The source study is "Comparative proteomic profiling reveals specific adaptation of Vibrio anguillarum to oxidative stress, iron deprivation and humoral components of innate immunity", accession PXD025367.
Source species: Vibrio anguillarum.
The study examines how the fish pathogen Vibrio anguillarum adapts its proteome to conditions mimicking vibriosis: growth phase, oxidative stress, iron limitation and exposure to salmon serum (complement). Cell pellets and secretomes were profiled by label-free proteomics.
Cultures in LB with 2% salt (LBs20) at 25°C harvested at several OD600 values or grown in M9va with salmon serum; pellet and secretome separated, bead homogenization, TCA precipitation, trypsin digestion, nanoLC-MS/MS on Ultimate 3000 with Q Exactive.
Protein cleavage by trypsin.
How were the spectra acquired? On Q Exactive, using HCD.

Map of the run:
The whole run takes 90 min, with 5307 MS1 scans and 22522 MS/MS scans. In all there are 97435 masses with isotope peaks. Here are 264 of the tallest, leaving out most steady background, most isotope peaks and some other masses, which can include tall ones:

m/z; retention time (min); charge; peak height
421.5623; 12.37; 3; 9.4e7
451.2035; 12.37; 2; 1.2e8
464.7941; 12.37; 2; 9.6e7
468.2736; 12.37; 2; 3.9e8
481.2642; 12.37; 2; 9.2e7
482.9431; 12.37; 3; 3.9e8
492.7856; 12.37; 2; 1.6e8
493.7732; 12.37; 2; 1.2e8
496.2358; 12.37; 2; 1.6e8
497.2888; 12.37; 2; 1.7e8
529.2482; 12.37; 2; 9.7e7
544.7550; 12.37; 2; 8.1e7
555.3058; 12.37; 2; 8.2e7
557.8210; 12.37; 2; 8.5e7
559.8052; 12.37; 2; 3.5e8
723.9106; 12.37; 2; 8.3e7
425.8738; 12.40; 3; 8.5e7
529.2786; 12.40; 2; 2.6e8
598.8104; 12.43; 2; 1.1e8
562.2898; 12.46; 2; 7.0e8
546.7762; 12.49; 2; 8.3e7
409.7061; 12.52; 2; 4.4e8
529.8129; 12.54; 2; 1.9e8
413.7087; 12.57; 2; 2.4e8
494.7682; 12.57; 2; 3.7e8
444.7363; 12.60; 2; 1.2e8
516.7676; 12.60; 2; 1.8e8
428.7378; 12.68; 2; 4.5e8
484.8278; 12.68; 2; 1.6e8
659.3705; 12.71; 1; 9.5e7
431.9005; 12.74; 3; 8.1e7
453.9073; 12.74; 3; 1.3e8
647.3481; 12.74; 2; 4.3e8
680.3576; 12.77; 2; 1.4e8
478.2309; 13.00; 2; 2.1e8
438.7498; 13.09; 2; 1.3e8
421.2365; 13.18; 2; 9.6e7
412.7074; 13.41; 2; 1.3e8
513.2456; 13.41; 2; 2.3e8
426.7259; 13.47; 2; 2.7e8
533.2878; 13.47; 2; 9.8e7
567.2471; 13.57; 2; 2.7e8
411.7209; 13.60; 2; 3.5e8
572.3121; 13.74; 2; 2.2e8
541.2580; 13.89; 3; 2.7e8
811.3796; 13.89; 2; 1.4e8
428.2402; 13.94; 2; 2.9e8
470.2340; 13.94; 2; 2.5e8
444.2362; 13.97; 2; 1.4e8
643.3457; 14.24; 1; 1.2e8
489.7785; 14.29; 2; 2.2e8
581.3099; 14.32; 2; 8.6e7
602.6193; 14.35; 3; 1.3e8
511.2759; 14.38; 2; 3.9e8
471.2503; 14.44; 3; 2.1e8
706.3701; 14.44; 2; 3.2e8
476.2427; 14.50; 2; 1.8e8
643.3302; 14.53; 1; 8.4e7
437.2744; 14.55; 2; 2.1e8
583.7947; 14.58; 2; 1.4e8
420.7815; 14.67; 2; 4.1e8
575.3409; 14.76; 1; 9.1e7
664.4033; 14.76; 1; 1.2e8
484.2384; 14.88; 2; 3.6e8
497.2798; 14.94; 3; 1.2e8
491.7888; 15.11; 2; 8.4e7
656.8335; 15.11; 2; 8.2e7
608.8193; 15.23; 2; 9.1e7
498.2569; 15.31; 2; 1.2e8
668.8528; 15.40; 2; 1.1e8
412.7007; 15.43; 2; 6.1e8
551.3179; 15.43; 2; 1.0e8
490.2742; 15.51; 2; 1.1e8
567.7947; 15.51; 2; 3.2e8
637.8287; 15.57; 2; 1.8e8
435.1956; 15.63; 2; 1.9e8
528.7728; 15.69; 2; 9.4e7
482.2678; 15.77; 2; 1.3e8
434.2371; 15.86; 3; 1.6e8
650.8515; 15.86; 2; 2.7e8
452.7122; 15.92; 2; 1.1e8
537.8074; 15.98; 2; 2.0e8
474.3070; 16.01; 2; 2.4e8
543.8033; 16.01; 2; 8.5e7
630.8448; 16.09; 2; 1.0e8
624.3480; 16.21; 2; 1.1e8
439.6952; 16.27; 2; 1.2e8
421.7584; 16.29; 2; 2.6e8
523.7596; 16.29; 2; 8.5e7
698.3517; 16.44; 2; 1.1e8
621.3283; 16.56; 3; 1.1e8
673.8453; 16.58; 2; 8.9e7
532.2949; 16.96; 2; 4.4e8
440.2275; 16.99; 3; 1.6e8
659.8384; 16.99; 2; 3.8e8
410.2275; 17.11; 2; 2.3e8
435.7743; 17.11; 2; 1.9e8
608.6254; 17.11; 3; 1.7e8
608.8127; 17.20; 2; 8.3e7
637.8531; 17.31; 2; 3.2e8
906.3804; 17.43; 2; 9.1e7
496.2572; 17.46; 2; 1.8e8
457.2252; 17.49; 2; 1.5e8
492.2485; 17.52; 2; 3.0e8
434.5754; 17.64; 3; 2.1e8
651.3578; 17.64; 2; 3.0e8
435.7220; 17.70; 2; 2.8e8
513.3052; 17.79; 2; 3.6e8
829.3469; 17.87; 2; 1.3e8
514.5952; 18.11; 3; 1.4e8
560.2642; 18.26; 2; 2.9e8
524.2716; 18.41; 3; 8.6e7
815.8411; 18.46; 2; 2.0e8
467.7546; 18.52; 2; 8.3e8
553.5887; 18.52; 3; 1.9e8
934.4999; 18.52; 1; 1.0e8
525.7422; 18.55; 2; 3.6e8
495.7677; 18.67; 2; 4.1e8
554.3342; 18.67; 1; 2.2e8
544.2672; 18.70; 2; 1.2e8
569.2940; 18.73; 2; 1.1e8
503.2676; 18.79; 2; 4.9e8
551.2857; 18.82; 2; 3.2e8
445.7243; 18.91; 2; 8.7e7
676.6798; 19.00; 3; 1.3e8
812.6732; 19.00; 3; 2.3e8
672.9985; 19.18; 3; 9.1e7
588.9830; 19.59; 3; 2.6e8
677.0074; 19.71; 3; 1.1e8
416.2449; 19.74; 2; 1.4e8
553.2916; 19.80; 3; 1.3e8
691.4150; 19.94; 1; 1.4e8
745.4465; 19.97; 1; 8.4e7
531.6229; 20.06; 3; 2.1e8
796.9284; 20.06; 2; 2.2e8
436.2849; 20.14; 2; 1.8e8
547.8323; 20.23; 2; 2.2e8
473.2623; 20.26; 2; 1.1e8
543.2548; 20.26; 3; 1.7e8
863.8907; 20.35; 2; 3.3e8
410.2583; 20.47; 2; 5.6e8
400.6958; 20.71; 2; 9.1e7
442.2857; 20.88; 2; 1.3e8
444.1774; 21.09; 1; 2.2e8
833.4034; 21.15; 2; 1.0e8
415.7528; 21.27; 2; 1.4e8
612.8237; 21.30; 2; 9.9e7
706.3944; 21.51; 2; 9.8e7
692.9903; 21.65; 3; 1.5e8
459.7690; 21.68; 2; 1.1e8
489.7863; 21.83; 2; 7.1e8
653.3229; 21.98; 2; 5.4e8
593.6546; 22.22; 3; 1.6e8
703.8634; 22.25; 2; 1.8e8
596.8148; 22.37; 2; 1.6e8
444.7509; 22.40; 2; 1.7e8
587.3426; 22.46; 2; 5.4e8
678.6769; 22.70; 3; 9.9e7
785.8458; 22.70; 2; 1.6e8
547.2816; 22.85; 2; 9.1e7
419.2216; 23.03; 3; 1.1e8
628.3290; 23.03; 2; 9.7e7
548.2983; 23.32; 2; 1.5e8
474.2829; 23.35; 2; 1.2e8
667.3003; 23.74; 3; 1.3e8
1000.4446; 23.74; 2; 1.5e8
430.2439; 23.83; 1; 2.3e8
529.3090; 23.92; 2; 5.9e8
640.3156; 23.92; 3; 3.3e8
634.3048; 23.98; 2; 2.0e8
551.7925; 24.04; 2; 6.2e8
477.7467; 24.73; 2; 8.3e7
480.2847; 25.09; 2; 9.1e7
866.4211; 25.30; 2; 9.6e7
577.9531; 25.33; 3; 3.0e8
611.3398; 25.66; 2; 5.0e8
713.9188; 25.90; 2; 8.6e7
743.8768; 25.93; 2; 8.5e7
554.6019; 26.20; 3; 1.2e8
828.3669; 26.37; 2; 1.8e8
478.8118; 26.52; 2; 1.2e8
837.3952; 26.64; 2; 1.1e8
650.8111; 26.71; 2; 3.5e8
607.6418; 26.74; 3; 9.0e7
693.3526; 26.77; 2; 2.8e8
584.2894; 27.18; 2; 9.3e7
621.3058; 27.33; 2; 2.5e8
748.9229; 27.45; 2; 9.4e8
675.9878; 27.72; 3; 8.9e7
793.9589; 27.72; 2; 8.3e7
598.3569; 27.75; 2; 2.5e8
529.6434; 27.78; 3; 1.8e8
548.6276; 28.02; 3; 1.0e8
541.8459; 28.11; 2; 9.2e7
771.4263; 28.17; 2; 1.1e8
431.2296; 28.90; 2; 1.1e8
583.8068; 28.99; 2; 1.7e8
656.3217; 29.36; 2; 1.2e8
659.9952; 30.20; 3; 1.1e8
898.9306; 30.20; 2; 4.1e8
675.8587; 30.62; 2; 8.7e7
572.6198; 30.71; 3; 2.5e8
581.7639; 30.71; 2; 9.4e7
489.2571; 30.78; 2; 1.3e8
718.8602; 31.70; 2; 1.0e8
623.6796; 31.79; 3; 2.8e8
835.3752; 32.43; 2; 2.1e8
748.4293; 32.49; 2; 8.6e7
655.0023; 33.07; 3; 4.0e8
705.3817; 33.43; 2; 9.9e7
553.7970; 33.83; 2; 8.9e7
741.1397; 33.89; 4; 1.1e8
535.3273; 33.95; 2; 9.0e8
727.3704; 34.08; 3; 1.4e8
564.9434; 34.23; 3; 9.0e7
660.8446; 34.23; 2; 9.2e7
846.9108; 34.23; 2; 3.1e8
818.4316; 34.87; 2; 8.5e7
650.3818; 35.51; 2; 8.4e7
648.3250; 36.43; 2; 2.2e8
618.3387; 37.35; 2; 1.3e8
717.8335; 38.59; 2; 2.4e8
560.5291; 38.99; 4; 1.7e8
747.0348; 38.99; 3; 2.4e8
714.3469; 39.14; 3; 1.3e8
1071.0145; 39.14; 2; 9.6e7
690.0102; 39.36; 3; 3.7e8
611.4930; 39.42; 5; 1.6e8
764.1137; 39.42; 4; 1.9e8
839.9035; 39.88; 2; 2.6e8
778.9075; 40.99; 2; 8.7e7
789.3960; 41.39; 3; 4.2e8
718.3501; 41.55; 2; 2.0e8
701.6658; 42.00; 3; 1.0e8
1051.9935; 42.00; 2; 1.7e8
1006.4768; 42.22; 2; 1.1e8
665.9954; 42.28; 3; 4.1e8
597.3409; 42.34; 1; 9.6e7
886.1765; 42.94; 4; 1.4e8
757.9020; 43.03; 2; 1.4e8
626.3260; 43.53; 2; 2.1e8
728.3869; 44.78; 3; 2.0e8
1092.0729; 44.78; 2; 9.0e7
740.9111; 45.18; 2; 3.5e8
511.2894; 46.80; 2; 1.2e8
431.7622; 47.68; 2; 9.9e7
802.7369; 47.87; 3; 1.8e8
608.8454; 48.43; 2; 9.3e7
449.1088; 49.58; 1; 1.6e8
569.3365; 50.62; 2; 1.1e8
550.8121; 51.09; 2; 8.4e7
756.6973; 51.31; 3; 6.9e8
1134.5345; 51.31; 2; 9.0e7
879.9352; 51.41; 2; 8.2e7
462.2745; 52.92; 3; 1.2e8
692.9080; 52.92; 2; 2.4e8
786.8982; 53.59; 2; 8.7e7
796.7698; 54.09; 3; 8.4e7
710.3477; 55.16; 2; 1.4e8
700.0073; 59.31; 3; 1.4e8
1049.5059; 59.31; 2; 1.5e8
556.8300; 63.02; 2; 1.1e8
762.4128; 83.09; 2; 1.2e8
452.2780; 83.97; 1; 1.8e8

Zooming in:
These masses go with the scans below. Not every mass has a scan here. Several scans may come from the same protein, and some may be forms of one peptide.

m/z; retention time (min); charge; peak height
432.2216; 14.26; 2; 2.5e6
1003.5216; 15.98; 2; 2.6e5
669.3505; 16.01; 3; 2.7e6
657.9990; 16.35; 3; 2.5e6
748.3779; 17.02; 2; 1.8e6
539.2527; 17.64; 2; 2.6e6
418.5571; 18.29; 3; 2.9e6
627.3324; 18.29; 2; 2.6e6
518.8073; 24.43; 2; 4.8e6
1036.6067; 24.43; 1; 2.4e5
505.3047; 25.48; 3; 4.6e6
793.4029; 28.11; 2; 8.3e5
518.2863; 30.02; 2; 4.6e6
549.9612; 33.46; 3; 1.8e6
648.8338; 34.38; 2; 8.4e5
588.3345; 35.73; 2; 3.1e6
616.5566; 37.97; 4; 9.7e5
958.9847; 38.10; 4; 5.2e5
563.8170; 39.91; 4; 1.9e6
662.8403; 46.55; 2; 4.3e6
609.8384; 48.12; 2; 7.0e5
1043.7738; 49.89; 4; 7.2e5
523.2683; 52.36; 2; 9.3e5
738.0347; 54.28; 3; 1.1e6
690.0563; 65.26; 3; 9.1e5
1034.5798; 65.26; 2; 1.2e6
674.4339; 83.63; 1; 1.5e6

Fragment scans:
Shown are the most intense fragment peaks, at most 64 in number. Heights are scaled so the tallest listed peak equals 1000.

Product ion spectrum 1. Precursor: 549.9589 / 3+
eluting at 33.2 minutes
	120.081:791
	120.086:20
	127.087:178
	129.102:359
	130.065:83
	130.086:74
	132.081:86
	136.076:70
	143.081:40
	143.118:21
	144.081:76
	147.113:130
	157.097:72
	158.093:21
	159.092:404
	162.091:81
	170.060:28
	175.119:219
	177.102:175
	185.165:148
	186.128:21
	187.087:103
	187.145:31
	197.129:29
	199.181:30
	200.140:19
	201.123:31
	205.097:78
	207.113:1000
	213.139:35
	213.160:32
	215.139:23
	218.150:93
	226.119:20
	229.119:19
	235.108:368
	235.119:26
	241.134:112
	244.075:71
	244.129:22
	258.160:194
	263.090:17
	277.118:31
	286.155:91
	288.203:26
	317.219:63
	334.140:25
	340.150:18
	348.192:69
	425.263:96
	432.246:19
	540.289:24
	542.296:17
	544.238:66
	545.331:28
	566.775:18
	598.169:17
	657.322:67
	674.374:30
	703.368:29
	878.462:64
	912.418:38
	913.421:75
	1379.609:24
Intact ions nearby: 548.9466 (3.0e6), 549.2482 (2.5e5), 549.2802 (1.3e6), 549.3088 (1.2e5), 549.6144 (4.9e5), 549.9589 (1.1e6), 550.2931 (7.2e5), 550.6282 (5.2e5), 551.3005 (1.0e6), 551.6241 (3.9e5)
Peak assignments:
* 147.113 = y1 +K
* 218.150 = y2 +A
* 317.219 = y3 +V
* 432.246 = y4 +D
* 545.331 = y5 +I
* 674.374 = y6 +E
* 878.462 = y8 +GF
* 244.129 = b2 +DK
* 544.238 = b5 +QGD
* 657.322 = b6 +L
* 129.102 = y1-H2O
* 130.086 = y1-NH3
* 200.140 = y2-H2O
* 201.123 = y2-NH3
* 226.119 = b2-H2O
* 334.140 = internal GFE
* 120.081 = imm(F)
Proposed peptide: DKQGDLIGFEIDVAK
Est. probability: 99%
Likely also present: SFLVWVNEEDHLR, 3+, precursor 548.61. Ions: y1 175.119, b2 235.108, y2 288.203, b3 348.192, y3 425.263, y4 540.289, y7 912.418

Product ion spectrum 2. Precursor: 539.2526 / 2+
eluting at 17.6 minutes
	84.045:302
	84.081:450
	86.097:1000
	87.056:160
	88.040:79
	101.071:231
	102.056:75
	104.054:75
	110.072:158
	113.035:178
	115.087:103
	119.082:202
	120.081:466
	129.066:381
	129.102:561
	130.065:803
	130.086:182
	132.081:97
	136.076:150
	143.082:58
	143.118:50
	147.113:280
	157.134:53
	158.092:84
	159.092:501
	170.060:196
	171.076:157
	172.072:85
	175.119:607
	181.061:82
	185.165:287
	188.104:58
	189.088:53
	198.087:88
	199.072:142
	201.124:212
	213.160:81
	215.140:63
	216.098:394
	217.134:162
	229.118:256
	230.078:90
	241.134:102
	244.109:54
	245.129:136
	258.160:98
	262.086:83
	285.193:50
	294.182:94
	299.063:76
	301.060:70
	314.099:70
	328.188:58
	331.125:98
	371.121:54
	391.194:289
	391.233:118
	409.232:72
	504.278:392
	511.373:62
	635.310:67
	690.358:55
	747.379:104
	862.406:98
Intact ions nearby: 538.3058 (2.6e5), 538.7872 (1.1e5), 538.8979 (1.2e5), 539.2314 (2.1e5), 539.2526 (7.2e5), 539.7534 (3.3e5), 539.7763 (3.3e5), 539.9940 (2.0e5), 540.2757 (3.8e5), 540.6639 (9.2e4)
Peak assignments:
* 175.119 = y1 +R
* 391.194 = y3 +SE
* 504.278 = y4 +L
* 690.358 = y5 +W
* 747.379 = y6 +G
* 862.406 = y7 +D
* 216.098 = b2 +TN
* 331.125 = b3 +D
* 158.092 = y1-NH3
* 198.087 = b2-H2O
* 199.072 = b2-NH3
* 314.099 = b3-NH3
* 371.121 = b4-NH3
* 188.104 = a2
* 84.045 = imm(E-H2O)
* 86.097 = imm(L/I)
* 87.056 = imm(N)
* 88.040 = imm(D)
* 102.056 = imm(E)
* 159.092 = imm(W)
Proposed peptide: TNDGWLSER
Est. probability: 99%

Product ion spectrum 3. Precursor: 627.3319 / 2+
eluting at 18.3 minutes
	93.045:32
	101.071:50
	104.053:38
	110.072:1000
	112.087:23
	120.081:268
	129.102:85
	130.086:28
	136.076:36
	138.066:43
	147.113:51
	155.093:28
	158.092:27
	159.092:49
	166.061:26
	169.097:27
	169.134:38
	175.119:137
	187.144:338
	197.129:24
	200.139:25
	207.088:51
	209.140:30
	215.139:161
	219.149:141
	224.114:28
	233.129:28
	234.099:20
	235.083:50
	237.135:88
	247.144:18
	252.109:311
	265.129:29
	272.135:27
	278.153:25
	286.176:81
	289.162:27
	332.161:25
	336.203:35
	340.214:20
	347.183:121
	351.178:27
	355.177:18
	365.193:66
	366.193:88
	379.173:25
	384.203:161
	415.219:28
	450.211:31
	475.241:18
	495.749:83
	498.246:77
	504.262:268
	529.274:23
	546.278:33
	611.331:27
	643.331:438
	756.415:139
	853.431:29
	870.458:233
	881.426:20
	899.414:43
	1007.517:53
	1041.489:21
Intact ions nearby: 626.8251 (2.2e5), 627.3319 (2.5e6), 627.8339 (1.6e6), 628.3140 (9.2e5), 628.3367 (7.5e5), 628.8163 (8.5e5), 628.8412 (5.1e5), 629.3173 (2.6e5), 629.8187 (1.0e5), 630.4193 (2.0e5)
Peak assignments:
* 175.119 = y1 +R
* 289.162 = y2 +N
* 475.241 = y3 +W
* 546.278 = y4 +A
* 643.331 = y5 +P
* 756.415 = y6 +L
* 870.458 = y7 +N
* 1007.517 = y8 +H
* 504.262 = y8++
* 247.144 = b2 +FV
* 384.203 = b3 +H
* 498.246 = b4 +N
* 611.331 = b5 +L
* 158.092 = y1-NH3
* 272.135 = y2-NH3
* 853.431 = y7-NH3
* 495.749 = y8-NH3++
* 366.193 = b3-H2O
* 219.149 = a2
* 169.097 = internal PA
* 209.140 = internal VH-CO
* 224.114 = internal HN-CO
* 237.135 = internal VH
* 252.109 = internal HN
* 351.178 = internal VHN
* 355.177 = internal PAW
* 365.193 = internal HNL
* 110.072 = imm(H)
* 112.087 = imm(R-NH3)
* 120.081 = imm(F)
* 159.092 = imm(W)
Proposed peptide: FVHNLPAWNR
Est. probability: 99%

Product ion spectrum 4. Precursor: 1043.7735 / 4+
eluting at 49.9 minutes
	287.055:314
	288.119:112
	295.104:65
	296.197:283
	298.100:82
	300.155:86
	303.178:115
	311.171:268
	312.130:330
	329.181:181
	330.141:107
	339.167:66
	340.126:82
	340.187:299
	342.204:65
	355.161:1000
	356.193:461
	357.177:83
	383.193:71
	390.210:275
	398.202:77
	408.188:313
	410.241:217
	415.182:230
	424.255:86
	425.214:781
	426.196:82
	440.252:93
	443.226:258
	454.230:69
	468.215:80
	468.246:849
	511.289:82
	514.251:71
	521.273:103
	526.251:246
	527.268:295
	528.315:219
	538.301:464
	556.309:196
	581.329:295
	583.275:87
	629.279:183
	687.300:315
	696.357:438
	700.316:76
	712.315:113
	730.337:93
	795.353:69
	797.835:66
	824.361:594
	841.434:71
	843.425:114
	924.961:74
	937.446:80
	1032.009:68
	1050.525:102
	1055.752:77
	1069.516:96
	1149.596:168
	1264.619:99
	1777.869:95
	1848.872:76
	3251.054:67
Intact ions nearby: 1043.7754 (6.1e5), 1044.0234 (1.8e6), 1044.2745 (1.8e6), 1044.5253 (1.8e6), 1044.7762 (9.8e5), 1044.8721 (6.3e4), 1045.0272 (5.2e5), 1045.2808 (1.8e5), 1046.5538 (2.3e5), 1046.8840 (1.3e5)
Peak assignments:
* 303.178 = y2 +QR
* 390.210 = y3 +S
* 527.268 = y4 +H
* 687.300 = y5 +C(+57.02)
* 824.361 = y6 +H
* 937.446 = y7 +I
* 1050.525 = y8 +L
* 1149.596 = y9 +V
* 1264.619 = y10 +D
* 1777.869 = y15
* 924.961 = y16++ +A
* 356.193 = b3 +LNQ
* 443.226 = b4 +S
* 556.309 = b5 +I
* 339.167 = b3-NH3
* 425.214 = b4-H2O
* 426.196 = b4-NH3
* 538.301 = b5-H2O
* 528.315 = a5
* 288.119 = internal GET
* 300.155 = internal ELG
* 311.171 = internal QSI-H2O
* 312.130 = internal NQS-H2O
* 329.181 = internal QSI
* 330.141 = internal NQS
* 340.187 = internal PEL
* 342.204 = internal LID
* 355.161 = internal PQE
* 357.177 = internal LGEG
* 415.182 = internal PSTE
* 468.246 = internal IPQE
* 514.251 = internal PSTEV
* 526.251 = internal PELGE
* 581.329 = internal PQELI
* 583.275 = internal PELGEG
* 629.279 = internal PSTEVD
* 696.357 = internal PQELID
Proposed peptide: LNQSIPQELIDFPELGEGETIAPSTEVDVLIHC(+57.02)HSQR
Est. probability: 90%

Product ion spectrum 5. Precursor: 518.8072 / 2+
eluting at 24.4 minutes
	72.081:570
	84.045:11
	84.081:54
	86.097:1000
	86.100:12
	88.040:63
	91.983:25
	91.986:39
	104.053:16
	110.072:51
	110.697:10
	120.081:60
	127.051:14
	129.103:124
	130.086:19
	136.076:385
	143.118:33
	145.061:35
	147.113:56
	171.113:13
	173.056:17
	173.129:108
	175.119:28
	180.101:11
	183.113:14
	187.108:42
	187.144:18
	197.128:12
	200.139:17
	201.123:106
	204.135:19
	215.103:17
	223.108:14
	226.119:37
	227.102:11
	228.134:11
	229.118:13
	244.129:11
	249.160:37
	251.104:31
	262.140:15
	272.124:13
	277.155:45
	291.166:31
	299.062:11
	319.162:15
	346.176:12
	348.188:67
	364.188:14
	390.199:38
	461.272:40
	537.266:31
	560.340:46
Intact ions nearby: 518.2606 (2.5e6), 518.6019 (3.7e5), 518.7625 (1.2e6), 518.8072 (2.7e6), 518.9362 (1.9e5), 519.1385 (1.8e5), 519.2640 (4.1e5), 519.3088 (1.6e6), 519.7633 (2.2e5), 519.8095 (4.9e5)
Peak assignments:
* 147.113 = y1 +K
* 204.135 = y2 +G
* 291.166 = y3 +S
* 348.188 = y4 +G
* 461.272 = y5 +L
* 560.340 = y6 +V
* 201.123 = b2 +IS
* 364.188 = b3 +Y
* 129.103 = y1-H2O
* 130.086 = y1-NH3
* 187.108 = y2-NH3
* 183.113 = b2-H2O
* 346.176 = b3-H2O
* 173.129 = a2
* 127.051 = internal GS-H2O
* 143.118 = internal LG-CO
* 145.061 = internal GS
* 171.113 = internal LG
* 223.108 = internal SY-CO
* 249.160 = internal YL-CO
* 251.104 = internal SY
* 277.155 = internal YL
* 72.081 = imm(V)
* 84.081 = imm(K-NH3)
* 86.097 = imm(L/I)
* 136.076 = imm(Y)
Proposed peptide: ISYLVLGSGK
Est. probability: 98%
Likely also present: DGVNLFAGDK, 2+, precursor 518.26. Ions: b2 173.056, y2 262.140, b3 272.124, y3 319.162, y4 390.199, y5 537.266

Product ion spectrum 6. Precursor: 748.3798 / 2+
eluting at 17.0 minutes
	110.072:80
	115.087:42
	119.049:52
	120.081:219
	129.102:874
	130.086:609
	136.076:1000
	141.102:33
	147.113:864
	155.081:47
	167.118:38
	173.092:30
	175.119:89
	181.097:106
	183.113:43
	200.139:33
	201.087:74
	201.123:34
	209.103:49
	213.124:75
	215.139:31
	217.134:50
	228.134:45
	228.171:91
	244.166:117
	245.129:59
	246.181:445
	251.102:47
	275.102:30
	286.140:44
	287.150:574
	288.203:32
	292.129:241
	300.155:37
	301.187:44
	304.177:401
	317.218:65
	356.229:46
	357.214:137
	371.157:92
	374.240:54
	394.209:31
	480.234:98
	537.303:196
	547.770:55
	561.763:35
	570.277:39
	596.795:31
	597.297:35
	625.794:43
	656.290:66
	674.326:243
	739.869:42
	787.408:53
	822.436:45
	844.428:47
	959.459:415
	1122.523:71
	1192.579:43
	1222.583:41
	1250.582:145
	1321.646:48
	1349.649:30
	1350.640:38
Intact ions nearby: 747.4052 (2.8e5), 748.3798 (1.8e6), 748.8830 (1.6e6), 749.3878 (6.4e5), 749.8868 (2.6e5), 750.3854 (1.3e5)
Peak assignments:
* 147.113 = y1 +K
* 246.181 = y2 +V
* 374.240 = y3 +Q
* 537.303 = y4 +Y
* 822.436 = y7 +IGD
* 1192.579 = y11
* 596.795 = y11++
* 304.177 = b2 +FR
* 674.326 = b6
* 787.408 = b7 +I
* 394.209 = b7++
* 844.428 = b8 +G
* 959.459 = b9 +D
* 480.234 = b9++
* 1122.523 = b10 +Y
* 561.763 = b10++
* 1250.582 = b11 +Q
* 625.794 = b11++
* 1349.649 = b12 +V
* 129.102 = y1-H2O
* 130.086 = y1-NH3
* 228.171 = y2-H2O
* 356.229 = y3-H2O
* 357.214 = y3-NH3
* 287.150 = b2-NH3
* 1222.583 = a11
* 1321.646 = a12
* 739.869 = p-NH3++
* 155.081 = internal PG
* 200.139 = internal QV-CO
* 228.134 = internal QV
* 286.140 = internal DIG
* 292.129 = internal YQ
* 371.157 = internal PGTD
* 120.081 = imm(F)
* 136.076 = imm(Y)
* 597.297 = y11++ iso1
Proposed peptide: FRPGTDIGDYQVK
Est. probability: 99%

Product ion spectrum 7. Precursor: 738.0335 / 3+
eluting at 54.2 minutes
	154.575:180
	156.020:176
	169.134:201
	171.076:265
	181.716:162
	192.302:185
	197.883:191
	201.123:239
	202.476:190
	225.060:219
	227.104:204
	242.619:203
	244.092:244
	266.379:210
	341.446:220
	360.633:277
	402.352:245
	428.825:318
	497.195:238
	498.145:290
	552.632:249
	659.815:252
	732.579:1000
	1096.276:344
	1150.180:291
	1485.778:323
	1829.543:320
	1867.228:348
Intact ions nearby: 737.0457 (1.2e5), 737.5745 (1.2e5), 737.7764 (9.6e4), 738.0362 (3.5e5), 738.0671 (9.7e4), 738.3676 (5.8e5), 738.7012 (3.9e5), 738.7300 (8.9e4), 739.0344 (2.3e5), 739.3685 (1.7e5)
Peak assignments: no ion series assigned
Proposed peptide: not identified

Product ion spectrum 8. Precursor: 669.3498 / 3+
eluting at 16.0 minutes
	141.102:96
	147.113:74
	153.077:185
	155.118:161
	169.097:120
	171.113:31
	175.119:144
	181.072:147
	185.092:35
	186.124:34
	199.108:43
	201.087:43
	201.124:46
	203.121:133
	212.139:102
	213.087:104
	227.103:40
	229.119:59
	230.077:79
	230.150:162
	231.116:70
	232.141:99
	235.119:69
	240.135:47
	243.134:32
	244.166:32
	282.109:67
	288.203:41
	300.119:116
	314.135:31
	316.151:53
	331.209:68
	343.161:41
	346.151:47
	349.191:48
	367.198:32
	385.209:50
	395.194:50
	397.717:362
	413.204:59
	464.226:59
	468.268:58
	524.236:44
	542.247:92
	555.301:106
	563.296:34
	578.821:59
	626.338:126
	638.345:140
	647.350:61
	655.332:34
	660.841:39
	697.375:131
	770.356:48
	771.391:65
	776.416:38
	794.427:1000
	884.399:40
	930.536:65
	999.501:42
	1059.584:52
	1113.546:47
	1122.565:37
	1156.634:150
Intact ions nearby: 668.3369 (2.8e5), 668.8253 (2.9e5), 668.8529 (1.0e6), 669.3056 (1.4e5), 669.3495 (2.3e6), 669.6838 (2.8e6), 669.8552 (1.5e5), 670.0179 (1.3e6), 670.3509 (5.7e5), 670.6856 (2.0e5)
Peak assignments:
* 175.119 = y1 +R
* 232.141 = y2 +G
* 331.209 = y3 +V
* 468.268 = y4 +H
* 555.301 = y5 +S
* 626.338 = y6 +A
* 697.375 = y7 +A
* 349.191 = y7++
* 794.427 = y8 +P
* 397.717 = y8++
* 1122.565 = y11 +DNV
* 230.150 = b2 +TK
* 771.391 = b7
* 999.501 = b9 +LD
* 1113.546 = b10 +N
* 655.332 = b12++ +VP
* 776.416 = y8-H2O
* 212.139 = b2-H2O
* 141.102 = internal PA-CO
* 169.097 = internal PA
* 185.092 = internal PD-CO
* 201.124 = internal SI
* 213.087 = internal PD
* 229.119 = internal LD
* 230.077 = internal DN
* 240.135 = internal PAA
* 243.134 = internal IE
* 282.109 = internal PDS-H2O
* 300.119 = internal PDS
* 316.151 = internal DSI
* 343.161 = internal LDN
* 413.204 = internal PDSI
* 464.226 = internal PAASH
* 542.247 = internal PDSIE
* 563.296 = internal PAASHV
Proposed peptide: TKPDSIELDNVPAASHVGR
Est. probability: 99%

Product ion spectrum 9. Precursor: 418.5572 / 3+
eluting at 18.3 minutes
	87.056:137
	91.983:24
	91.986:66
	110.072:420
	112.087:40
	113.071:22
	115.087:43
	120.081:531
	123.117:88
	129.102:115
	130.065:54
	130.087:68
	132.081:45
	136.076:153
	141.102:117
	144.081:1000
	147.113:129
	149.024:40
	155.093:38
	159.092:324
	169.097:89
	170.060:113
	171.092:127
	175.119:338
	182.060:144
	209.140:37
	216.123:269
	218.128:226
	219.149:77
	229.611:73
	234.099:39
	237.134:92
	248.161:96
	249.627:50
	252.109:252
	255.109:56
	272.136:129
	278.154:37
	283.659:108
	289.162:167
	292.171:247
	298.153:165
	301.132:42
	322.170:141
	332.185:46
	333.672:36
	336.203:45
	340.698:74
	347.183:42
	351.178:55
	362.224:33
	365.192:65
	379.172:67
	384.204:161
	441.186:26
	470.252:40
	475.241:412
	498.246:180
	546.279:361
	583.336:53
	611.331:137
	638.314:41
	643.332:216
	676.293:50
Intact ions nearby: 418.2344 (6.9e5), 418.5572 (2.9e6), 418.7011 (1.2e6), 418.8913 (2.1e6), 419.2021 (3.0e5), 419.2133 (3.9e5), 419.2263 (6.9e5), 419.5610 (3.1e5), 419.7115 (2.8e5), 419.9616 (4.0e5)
The same neutral mass as scan 3, at another charge and at about the same time. Shared peaks include scan 3's b3, b4, b5, y1, y2, y3, y4 and y5.
Peak assignments:
* 175.119 = y1 +R
* 289.162 = y2 +N
* 475.241 = y3 +W
* 546.279 = y4 +A
* 643.332 = y5 +P
* 322.170 = y5++
* 384.204 = b3 +FVH
* 498.246 = b4 +N
* 249.627 = b4++
* 611.331 = b5 +L
* 272.136 = y2-NH3
* 229.611 = y3-NH3++
* 219.149 = a2
* 470.252 = a4
* 583.336 = a5
* 141.102 = internal PA-CO
* 169.097 = internal PA
* 209.140 = internal VH-CO
* 237.134 = internal VH
* 252.109 = internal HN
* 301.132 = internal WN
* 351.178 = internal VHN
* 365.192 = internal HNL
* 87.056 = imm(N)
* 110.072 = imm(H)
* 112.087 = imm(R-NH3)
* 120.081 = imm(F)
* 159.092 = imm(W)
Proposed peptide: FVHNLPAWNR
Est. probability: 99%

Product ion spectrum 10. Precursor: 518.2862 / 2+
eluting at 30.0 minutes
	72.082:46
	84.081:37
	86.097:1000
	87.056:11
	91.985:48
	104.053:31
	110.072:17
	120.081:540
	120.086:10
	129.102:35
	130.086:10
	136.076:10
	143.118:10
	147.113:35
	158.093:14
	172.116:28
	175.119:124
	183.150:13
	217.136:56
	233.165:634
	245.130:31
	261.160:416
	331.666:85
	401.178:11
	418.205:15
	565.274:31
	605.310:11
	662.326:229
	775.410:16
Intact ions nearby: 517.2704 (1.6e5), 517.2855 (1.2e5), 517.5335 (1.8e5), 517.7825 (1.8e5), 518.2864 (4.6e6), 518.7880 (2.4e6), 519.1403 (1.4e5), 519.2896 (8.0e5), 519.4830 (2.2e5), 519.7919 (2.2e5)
Peak assignments:
* 175.119 = y1 +R
* 418.205 = y3 +NE
* 565.274 = y4 +F
* 662.326 = y5 +P
* 331.666 = y5++
* 775.410 = y6 +I
* 261.160 = b2 +LF
* 158.093 = y1-NH3
* 401.178 = y3-NH3
* 233.165 = a2
* 245.130 = internal PF
* 86.097 = imm(L/I)
* 87.056 = imm(N)
* 120.081 = imm(F)
Proposed peptide: LFIPFNER
Est. probability: 85%
Other candidates: something else, 15%

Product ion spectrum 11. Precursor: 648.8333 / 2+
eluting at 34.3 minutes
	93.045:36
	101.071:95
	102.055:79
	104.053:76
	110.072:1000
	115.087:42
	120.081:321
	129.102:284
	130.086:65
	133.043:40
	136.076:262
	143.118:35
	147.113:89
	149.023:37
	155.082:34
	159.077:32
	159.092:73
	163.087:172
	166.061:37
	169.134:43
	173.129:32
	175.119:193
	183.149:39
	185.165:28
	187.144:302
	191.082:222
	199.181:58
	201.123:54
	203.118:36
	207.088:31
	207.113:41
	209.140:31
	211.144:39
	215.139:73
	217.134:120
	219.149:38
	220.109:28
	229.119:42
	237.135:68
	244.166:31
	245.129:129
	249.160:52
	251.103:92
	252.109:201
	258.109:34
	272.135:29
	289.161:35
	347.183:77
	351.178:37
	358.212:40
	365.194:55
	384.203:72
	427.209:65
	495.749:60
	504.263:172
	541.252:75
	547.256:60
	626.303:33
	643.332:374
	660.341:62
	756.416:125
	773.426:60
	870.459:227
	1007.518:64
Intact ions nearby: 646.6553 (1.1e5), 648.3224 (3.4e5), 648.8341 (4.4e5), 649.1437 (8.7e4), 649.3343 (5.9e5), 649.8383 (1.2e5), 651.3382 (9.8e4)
Compared with scan 9, this peptide measures about 43.00 Da heavier. Recurring here: scan 9's y1, y2 and y5. Shifted by that mass: scan 9's b3 to 427.209, b4 to 541.252.
Peak assignments:
* 175.119 = y1 +R
* 289.161 = y2 +N
* 643.332 = y5 +PAW
* 756.416 = y6 +L
* 870.459 = y7 +N
* 1007.518 = y8 +H
* 504.263 = y8++
* 191.082 = b1 +(+43.01)-F
* 427.209 = b3 +VH
* 541.252 = b4 +N
* 626.303 = y5-NH3
* 495.749 = b8-H2O++
* 163.087 = a1
* 183.149 = internal LP-CO
* 209.140 = internal VH-CO
* 211.144 = internal LP
* 237.135 = internal VH
* 252.109 = internal HN
* 351.178 = internal VHN
* 365.194 = internal HNL
* 110.072 = imm(H)
* 120.081 = imm(F)
* 159.092 = imm(W)
Proposed peptide: (+43.01)-FVHNLPAWNR
Est. probability: 90%

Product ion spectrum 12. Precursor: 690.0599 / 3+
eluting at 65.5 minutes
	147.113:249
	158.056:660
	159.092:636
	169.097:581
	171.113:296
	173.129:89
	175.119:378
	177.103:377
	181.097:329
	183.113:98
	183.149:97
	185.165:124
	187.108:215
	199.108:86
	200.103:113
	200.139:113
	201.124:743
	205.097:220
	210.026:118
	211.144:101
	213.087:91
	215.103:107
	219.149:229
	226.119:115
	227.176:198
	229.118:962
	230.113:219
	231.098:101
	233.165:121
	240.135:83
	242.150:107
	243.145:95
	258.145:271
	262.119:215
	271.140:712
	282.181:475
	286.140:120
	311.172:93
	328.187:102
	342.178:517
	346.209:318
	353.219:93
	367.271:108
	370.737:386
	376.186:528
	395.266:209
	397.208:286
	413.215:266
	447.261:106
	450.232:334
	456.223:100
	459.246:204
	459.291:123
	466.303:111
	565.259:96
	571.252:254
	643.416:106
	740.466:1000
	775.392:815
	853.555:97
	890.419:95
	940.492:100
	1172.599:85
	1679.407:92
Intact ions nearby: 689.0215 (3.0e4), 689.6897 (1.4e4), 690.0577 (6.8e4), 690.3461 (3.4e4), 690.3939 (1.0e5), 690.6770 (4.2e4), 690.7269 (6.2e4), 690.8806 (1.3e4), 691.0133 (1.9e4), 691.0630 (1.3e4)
Peak assignments:
* 147.113 = y1 +K
* 346.209 = y3 +AQ
* 459.291 = y4 +L
* 643.416 = y6 +AL
* 740.466 = y7 +P
* 370.737 = y7++
* 853.555 = y8 +I
* 229.118 = b2 +VE
* 376.186 = b3 +F
* 258.145 = y2-NH3
* 201.124 = a2
* 282.181 = internal IPA
* 286.140 = internal DGI
* 395.266 = internal IIPA
* 456.223 = internal PTAW
* 466.303 = internal PALLA
* 571.252 = internal PTAWD
* 159.092 = imm(W)
Proposed peptide: VEFVPTAWDGIIPALLAQK
Est. probability: 90%

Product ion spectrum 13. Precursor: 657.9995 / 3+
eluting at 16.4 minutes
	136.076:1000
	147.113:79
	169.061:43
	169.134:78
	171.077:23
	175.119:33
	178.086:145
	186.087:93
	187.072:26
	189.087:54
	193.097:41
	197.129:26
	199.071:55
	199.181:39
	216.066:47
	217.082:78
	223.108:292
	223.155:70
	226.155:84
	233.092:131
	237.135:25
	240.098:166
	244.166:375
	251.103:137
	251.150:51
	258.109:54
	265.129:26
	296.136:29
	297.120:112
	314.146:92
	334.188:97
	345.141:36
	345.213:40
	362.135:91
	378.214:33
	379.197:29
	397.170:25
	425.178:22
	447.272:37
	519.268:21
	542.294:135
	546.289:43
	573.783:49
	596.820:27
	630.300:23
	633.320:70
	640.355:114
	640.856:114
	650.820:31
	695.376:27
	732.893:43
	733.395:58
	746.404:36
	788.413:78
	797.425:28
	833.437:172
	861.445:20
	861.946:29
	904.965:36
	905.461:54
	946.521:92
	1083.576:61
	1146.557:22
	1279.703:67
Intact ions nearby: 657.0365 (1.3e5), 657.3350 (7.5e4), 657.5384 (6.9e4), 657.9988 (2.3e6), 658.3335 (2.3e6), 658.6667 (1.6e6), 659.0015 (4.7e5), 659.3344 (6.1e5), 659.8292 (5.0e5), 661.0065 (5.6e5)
Peak assignments:
* 147.113 = y1 +K
* 244.166 = y2 +P
* 345.213 = y3 +T
* 546.289 = y6 +GGS
* 633.320 = y7 +S
* 746.404 = y8 +L
* 833.437 = y9 +S
* 946.521 = y10 +I
* 1083.576 = y11 +H
* 542.294 = y11++
* 1279.703 = y13 +PV
* 640.355 = y13++
* 732.893 = y15++ +GQ
* 861.445 = y17++ +EQ
* 904.965 = y18++ +S
* 251.103 = b2 +YS
* 226.155 = y2-H2O
* 695.376 = y14-H2O++
* 788.413 = y16-NH3++
* 233.092 = b2-H2O
* 362.135 = b3-H2O
* 223.108 = a2
* 169.134 = internal PV-CO
* 171.077 = internal ST-H2O
* 186.087 = internal QG
* 189.087 = internal ST
* 197.129 = internal PV
* 199.071 = internal SE-H2O
* 217.082 = internal SE
* 223.155 = internal HI-CO
* 237.135 = internal VH
* 240.098 = internal EQ-H2O
* 251.150 = internal HI
* 258.109 = internal EQ
* 314.146 = internal QGQ
* 334.188 = internal PVH
* 345.141 = internal SEQ
* 447.272 = internal PVHI
* 136.076 = imm(Y)
* 640.856 = y13++ iso1
* 733.395 = y15++ iso1
* 861.946 = y17++ iso1
* 905.461 = y18++ iso1
Proposed peptide: YSEQGQPVHISLSGGSTPK
Est. probability: 99%

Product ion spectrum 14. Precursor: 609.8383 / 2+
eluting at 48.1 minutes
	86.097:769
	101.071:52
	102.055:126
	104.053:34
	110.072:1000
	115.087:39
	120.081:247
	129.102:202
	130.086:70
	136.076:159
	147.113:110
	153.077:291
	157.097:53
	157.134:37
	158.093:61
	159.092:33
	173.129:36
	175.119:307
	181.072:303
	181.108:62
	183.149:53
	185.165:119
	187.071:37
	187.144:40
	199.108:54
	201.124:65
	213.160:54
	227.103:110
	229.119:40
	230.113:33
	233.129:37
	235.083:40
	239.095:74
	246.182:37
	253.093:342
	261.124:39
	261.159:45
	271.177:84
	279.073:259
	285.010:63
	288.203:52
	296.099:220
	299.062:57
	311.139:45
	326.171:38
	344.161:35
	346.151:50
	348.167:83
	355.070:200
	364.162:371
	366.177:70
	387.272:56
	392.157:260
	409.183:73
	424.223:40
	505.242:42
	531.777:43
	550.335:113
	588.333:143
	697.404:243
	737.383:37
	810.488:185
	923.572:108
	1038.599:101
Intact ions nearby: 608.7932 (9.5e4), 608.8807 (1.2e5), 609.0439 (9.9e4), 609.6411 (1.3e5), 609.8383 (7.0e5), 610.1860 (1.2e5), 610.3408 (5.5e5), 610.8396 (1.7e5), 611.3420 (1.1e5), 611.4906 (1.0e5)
Peak assignments:
* 175.119 = y1 +R
* 288.203 = y2 +L
* 387.272 = y3 +V
* 550.335 = y4 +Y
* 697.404 = y5 +F
* 810.488 = y6 +L
* 923.572 = y7 +L
* 1038.599 = y8 +D
* 181.072 = b1 +(+43.01)-H
* 296.099 = b2 +D
* 409.183 = b3 +L
* 158.093 = y1-NH3
* 271.177 = y2-NH3
* 153.077 = a1
* 185.165 = internal VL-CO
* 201.124 = internal DL-CO
* 213.160 = internal VL
* 229.119 = internal DL
* 261.159 = internal LF
* 311.139 = internal FY
* 424.223 = internal LFY
* 86.097 = imm(L/I)
* 110.072 = imm(H)
* 120.081 = imm(F)
* 136.076 = imm(Y)
Proposed peptide: (+43.01)-HDLLFYVLR
Est. probability: 90%

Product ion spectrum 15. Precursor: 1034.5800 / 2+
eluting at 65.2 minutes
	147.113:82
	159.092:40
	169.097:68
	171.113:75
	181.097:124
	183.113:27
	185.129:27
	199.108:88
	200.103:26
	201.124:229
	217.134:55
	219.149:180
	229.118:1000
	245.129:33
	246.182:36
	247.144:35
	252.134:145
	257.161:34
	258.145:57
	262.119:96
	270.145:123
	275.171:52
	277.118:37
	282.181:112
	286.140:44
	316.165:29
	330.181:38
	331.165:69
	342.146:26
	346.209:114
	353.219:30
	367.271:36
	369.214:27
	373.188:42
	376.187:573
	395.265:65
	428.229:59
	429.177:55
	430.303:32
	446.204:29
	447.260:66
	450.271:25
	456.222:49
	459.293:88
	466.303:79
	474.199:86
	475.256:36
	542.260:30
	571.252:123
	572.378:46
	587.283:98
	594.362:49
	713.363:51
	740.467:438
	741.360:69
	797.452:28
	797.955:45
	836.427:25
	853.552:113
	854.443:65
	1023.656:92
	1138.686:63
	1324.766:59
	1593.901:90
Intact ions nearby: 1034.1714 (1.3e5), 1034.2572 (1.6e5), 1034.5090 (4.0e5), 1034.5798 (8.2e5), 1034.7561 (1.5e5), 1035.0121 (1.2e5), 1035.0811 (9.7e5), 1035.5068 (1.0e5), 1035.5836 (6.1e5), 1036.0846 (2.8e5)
Same neutral mass as scan 12, at another charge and at about the same time. Recurring here: that scan's b2, b3, y1, y3, y4, y7 and y8.
Peak assignments:
* 147.113 = y1 +K
* 275.171 = y2 +Q
* 346.209 = y3 +A
* 459.293 = y4 +L
* 572.378 = y5 +L
* 740.467 = y7 +PA
* 853.552 = y8 +I
* 1023.656 = y10 +GI
* 1138.686 = y11 +D
* 1324.766 = y12 +W
* 1593.901 = y15 +PTA
* 797.452 = y15++
* 229.118 = b2 +VE
* 376.187 = b3 +F
* 475.256 = b4 +V
* 257.161 = y2-H2O
* 258.145 = y2-NH3
* 201.124 = a2
* 447.260 = a4
* 169.097 = internal PA
* 171.113 = internal GI
* 181.097 = internal PT-H2O
* 185.129 = internal AL
* 199.108 = internal PT
* 200.103 = internal AQ
* 219.149 = internal FV-CO
* 247.144 = internal FV
* 252.134 = internal PTA-H2O
* 270.145 = internal PTA
* 277.118 = internal EF
* 282.181 = internal IPA
* 286.140 = internal DGI
* 369.214 = internal VPTA
* 395.265 = internal IIPA
* 456.222 = internal PTAW
* 466.303 = internal PALLA
* 474.199 = internal TAWD
* 571.252 = internal PTAWD
* 594.362 = internal PALLAQ
* 159.092 = imm(W)
* 797.955 = y15++ iso1
Proposed peptide: VEFVPTAWDGIIPALLAQK
Est. probability: 99%

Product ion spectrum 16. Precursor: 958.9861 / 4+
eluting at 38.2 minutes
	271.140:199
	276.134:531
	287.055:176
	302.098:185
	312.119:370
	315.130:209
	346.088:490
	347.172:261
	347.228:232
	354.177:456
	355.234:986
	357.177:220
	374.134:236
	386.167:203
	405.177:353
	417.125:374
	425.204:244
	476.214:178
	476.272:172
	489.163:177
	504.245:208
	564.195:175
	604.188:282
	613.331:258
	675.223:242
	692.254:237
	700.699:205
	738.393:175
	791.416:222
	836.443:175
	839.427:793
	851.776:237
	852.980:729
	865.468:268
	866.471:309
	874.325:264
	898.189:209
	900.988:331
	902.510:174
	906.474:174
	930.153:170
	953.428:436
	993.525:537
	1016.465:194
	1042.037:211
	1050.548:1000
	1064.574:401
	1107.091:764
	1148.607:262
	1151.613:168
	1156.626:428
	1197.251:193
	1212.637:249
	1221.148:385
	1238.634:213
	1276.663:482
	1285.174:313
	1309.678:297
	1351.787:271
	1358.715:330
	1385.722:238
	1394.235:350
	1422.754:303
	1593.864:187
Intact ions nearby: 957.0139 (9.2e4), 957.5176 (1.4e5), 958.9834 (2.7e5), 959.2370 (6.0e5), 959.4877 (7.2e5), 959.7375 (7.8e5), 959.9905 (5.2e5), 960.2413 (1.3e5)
Peak assignments:
* 347.228 = y3 +TVK
* 476.272 = y4 +E
* 613.331 = y5 +H
* 839.427 = y7 +PE
* 1064.574 = y9 +PK
* 1151.613 = y10 +S
* 1238.634 = y11 +S
* 1309.678 = y12 +A
* 1422.754 = y13 +I
* 865.468 = y16++ +HAV
* 900.988 = y17++ +A
* 993.525 = y19++ +GQ
* 1050.548 = y20++ +N
* 700.699 = y20+++
* 1107.091 = y21++ +L
* 738.393 = y21+++
* 1156.626 = y22++ +V
* 1221.148 = y23++ +E
* 1285.174 = y24++ +Q
* 1358.715 = y25++ +F
* 1394.235 = y26++ +A
* 355.234 = b3 +ILQ
* 1042.037 = y20-NH3++
* 1212.637 = y23-NH3++
* 1276.663 = y24-NH3++
* 1385.722 = y26-NH3++
* 271.140 = internal AQA
* 276.134 = internal QF
* 302.098 = internal DDA
* 315.130 = internal DAQ
* 346.088 = internal DDD
* 347.172 = internal QAF
* 357.177 = internal QEV
* 386.167 = internal DAQA
* 405.177 = internal FQE
* 417.125 = internal DDDA
* 476.214 = internal AFQE
* 504.245 = internal LQFD
Proposed peptide: ILQFDDDAQAFQEVLNGQAHAVIASSPKPEHETVK
Est. probability: 99%

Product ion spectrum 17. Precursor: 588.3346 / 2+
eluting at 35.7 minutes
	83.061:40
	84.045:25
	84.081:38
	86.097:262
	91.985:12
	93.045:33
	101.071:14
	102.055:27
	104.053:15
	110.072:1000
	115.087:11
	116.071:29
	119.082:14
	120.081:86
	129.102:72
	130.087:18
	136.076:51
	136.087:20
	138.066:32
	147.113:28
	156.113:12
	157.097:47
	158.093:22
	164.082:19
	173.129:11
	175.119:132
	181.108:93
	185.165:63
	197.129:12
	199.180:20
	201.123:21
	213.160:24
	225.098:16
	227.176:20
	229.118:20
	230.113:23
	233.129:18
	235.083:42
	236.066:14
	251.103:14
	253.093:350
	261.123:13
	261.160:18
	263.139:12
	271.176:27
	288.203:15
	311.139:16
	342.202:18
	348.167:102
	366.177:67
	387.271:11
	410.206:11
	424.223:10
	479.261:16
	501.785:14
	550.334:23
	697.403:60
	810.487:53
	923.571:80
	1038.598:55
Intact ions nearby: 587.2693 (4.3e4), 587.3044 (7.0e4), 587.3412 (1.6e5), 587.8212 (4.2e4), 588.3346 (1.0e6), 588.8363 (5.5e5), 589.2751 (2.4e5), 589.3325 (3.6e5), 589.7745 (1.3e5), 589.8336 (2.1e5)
Relative to scan 14, this peptide measures about 43.01 Da lighter. The peaks in common include scan 14's y1, y2, y3, y4, y5, y6, y7 and y8. Shifted by that mass: that scan's b2 to 253.093, b3 to 366.177.
Peak assignments:
* 175.119 = y1 +R
* 288.203 = y2 +L
* 387.271 = y3 +V
* 550.334 = y4 +Y
* 697.403 = y5 +F
* 810.487 = y6 +L
* 923.571 = y7 +L
* 1038.598 = y8 +D
* 253.093 = b2 +HD
* 366.177 = b3 +L
* 479.261 = b4 +L
* 158.093 = y1-NH3
* 271.176 = y2-NH3
* 235.083 = b2-H2O
* 348.167 = b3-H2O
* 225.098 = a2
* 185.165 = internal VL-CO
* 199.180 = internal LL-CO
* 201.123 = internal DL-CO
* 213.160 = internal VL
* 227.176 = internal LL
* 229.118 = internal DL
* 261.160 = internal LF
* 263.139 = internal YV
* 311.139 = internal FY
* 342.202 = internal DLL
* 410.206 = internal FYV
* 424.223 = internal LFY
* 86.097 = imm(L/I)
* 110.072 = imm(H)
* 120.081 = imm(F)
* 136.076 = imm(Y)
Proposed peptide: HDLLFYVLR
Est. probability: 99%

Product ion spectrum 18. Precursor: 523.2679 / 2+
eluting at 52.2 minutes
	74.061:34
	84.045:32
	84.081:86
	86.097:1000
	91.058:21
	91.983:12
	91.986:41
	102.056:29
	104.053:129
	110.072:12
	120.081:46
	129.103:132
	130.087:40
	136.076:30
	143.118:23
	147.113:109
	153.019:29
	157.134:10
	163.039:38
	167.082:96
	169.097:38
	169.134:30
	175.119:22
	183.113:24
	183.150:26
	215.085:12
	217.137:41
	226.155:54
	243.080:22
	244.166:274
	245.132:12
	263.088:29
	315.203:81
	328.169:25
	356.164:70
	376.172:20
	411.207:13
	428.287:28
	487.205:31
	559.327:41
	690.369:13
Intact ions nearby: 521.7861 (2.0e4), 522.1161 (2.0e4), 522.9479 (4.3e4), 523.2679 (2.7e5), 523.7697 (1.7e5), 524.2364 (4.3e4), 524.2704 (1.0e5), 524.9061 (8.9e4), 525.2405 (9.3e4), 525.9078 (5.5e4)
Peak assignments:
* 147.113 = y1 +K
* 244.166 = y2 +P
* 315.203 = y3 +A
* 428.287 = y4 +L
* 559.327 = y5 +M
* 690.369 = y6 +M
* 243.080 = b2 +(-17.03)-QM
* 356.164 = b3 +I
* 487.205 = b4 +M
* 129.103 = y1-H2O
* 130.087 = y1-NH3
* 226.155 = y2-H2O
* 84.045 = a1
* 215.085 = a2
* 328.169 = a3
* 169.097 = internal AP
* 217.137 = internal MI-CO
* 245.132 = internal MI
* 263.088 = internal MM
* 376.172 = internal MIM
* 84.081 = imm(K-NH3)
* 86.097 = imm(L/I)
* 104.053 = imm(M)
Proposed peptide: (-17.03)-QMIMMLAPK
Est. probability: 99%

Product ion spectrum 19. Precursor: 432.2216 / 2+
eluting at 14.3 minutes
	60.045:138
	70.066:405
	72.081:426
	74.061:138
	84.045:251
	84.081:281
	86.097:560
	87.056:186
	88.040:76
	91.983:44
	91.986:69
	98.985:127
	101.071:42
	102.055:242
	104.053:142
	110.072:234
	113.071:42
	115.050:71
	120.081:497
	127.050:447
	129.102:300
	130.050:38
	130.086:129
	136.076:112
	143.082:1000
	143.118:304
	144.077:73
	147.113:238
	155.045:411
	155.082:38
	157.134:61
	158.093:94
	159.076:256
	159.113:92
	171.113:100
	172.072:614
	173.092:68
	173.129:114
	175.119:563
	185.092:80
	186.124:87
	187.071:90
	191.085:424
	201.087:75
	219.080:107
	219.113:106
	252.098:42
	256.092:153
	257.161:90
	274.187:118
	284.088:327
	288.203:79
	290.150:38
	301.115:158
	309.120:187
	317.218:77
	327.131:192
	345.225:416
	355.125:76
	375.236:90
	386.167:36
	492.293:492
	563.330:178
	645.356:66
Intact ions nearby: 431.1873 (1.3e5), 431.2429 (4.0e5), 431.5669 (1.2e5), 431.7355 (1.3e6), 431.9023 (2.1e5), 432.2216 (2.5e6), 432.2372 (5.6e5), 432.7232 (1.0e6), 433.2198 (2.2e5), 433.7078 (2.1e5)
Peak assignments:
* 175.119 = y1 +R
* 274.187 = y2 +V
* 345.225 = y3 +A
* 492.293 = y4 +F
* 563.330 = y5 +A
* 172.072 = b2 +GN
* 301.115 = b3 +E
* 158.093 = y1-NH3
* 257.161 = y2-NH3
* 155.045 = b2-NH3
* 284.088 = b3-NH3
* 355.125 = b4-NH3
* 144.077 = a2
* 290.150 = internal AFA
* 72.081 = imm(V)
* 84.045 = imm(E-H2O)
* 87.056 = imm(N)
* 102.055 = imm(E)
* 120.081 = imm(F)
Proposed peptide: GNEAFAVR
Est. probability: 95%

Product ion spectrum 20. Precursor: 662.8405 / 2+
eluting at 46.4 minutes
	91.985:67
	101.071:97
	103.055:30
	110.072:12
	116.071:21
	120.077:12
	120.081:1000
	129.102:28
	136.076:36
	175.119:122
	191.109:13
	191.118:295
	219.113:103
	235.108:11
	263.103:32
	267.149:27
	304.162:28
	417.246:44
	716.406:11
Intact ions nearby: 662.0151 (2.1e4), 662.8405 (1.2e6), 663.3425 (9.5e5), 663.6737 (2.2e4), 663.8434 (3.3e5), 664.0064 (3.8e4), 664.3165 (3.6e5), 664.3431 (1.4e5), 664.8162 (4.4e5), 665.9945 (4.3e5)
Peak assignments:
* 175.119 = y1 +R
* 304.162 = y2 +E
* 417.246 = y3 +I
* 716.406 = y5 +WI
* 219.113 = b2 +AF
* 191.118 = a2
* 235.108 = internal FD-CO
* 263.103 = internal FD
* 101.071 = imm(Q)
* 120.081 = imm(F)
Proposed peptide: AFFDQWIIER
Est. probability: 99%

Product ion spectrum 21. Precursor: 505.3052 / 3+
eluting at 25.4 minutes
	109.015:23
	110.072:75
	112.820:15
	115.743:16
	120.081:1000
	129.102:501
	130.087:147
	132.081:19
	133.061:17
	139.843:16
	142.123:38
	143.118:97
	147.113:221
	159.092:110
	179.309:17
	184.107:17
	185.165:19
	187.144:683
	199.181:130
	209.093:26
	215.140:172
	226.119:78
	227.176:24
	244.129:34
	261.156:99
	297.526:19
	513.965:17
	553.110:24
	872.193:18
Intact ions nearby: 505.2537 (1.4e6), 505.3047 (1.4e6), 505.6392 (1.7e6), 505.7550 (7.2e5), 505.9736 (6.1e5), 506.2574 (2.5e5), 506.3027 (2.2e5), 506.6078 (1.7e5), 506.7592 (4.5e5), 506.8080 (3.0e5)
Peak assignments: no ion series assigned
Proposed peptide: unassigned

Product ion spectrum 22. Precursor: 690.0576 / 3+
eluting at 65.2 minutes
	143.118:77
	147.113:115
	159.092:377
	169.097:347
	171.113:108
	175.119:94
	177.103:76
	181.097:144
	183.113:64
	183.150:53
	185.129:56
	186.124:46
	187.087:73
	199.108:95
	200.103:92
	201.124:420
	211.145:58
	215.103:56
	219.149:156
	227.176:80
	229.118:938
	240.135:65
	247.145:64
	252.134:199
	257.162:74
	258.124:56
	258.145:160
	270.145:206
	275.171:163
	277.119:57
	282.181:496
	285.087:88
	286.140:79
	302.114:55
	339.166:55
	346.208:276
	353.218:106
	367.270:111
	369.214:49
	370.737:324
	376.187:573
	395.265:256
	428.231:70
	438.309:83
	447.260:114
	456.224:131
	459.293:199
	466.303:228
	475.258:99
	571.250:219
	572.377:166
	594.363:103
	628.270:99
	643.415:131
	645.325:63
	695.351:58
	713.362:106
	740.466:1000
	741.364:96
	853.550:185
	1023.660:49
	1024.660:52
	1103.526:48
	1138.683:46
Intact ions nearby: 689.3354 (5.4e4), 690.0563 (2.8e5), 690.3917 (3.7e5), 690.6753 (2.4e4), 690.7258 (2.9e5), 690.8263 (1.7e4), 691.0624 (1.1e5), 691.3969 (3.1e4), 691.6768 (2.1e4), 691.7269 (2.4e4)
The same neutral mass as scan 15, at another charge and at about the same time. Shared peaks include scan 15's y2, y3, y4, y5, y7, y8, y10 and y11.
Peak assignments:
* 147.113 = y1 +K
* 275.171 = y2 +Q
* 346.208 = y3 +A
* 459.293 = y4 +L
* 572.377 = y5 +L
* 643.415 = y6 +A
* 740.466 = y7 +P
* 370.737 = y7++
* 853.550 = y8 +I
* 1023.660 = y10 +GI
* 1138.683 = y11 +D
* 229.118 = b2 +VE
* 376.187 = b3 +F
* 475.258 = b4 +V
* 257.162 = y2-H2O
* 258.145 = y2-NH3
* 201.124 = a2
* 447.260 = a4
* 143.118 = internal GI-CO
* 169.097 = internal PA
* 171.113 = internal GI
* 181.097 = internal PT-H2O
* 183.150 = internal IP-CO
* 185.129 = internal AL
* 199.108 = internal PT
* 200.103 = internal AQ
* 211.145 = internal IP
* 219.149 = internal FV-CO
* 227.176 = internal II
* 247.145 = internal FV
* 252.134 = internal PTA-H2O
* 258.124 = internal AW
* 270.145 = internal PTA
* 277.119 = internal EF
* 282.181 = internal IPA
* 286.140 = internal DGI
* 302.114 = internal WD
* 369.214 = internal VPTA
* 395.265 = internal IIPA
* 456.224 = internal PTAW
* 466.303 = internal PALLA
* 571.250 = internal PTAWD
* 594.363 = internal PALLAQ
* 628.270 = internal PTAWDG
* 159.092 = imm(W)
* 1024.660 = y10 iso1
Proposed peptide: VEFVPTAWDGIIPALLAQK
Est. probability: 99%

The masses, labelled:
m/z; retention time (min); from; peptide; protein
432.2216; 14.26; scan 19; GNEAFAVR; Amino acid ABC transporter substrate-binding protein (A0AAW4B1Q5)
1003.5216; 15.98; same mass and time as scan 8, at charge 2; TKPDSIELDNVPAASHVGR; Dyp-type peroxidase (A0AAW4ADG8)
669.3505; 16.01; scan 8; TKPDSIELDNVPAASHVGR; Dyp-type peroxidase (A0AAW4ADG8)
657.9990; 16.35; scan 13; YSEQGQPVHISLSGGSTPK; pgl
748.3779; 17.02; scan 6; FRPGTDIGDYQVK; infC
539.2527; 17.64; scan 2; TNDGWLSER; Amino acid ABC transporter substrate-binding protein (A0AAW4B1Q5)
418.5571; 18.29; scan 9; FVHNLPAWNR; Dyp-type peroxidase (A0AAW4ADG8)
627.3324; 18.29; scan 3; FVHNLPAWNR; Dyp-type peroxidase (A0AAW4ADG8)
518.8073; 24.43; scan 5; ISYLVLGSGK; pgl
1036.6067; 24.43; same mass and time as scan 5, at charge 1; ISYLVLGSGK; pgl
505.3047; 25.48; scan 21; not assigned; -
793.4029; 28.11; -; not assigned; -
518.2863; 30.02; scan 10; LFIPFNER; Amino acid ABC transporter substrate-binding protein (A0AAW4B1Q5)
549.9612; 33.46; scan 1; DKQGDLIGFEIDVAK; Amino acid ABC transporter substrate-binding protein (A0AAW4B1Q5)
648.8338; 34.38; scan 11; (+43.01)-FVHNLPAWNR; Dyp-type peroxidase (A0AAW4ADG8)
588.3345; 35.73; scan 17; HDLLFYVLR; Dyp-type peroxidase (A0AAW4ADG8)
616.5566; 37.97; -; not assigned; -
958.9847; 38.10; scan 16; ILQFDDDAQAFQEVLNGQAHAVIASSPKPEHETVK; Amino acid ABC transporter substrate-binding protein (A0AAW4B1Q5)
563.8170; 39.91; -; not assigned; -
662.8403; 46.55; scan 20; AFFDQWIIER; Amino acid ABC transporter substrate-binding protein (A0AAW4B1Q5)
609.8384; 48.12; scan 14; (+43.01)-HDLLFYVLR; Dyp-type peroxidase (A0AAW4ADG8)
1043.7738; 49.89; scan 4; LNQSIPQELIDFPELGEGETIAPSTEVDVLIHC(+57.02)HSQR; Dyp-type peroxidase (A0AAW4ADG8)
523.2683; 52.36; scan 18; (-17.03)-QMIMMLAPK; infC
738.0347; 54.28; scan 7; not assigned; -
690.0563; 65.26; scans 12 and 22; VEFVPTAWDGIIPALLAQK; Amino acid ABC transporter substrate-binding protein (A0AAW4B1Q5)
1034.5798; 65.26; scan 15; VEFVPTAWDGIIPALLAQK; Amino acid ABC transporter substrate-binding protein (A0AAW4B1Q5)
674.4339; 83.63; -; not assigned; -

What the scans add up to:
- Scans 1, 2, 10, 12, 15, 16, 19, 20 and 22: 7 peptides of Amino acid ABC transporter substrate-binding protein (EAY07_06360, A0AAW4B1Q5). These scans cover residues 67-81, 91-109, 184-218, 223-230, 234-241 and 249-267 of its 285 residues.
- Scans 3, 4, 8, 9, 11, 14 and 17: 4 peptides of Dyp-type peroxidase (EAY07_04560, A0AAW4ADG8). These scans cover residues 67-112, 176-185 and 198-216 of its 300 residues.
- Scans 5 and 13: 2 peptides of 6-phosphogluconolactonase (pgl, A0AAW4B2G4). These scans cover residues 24-42 and 187-196 of its 238 residues.
- Scans 6 and 18: 2 peptides of Translation initiation factor IF-3 (infC, A0A1V9JI25). These scans cover residues 102-114 and 173-181 of its 183 residues.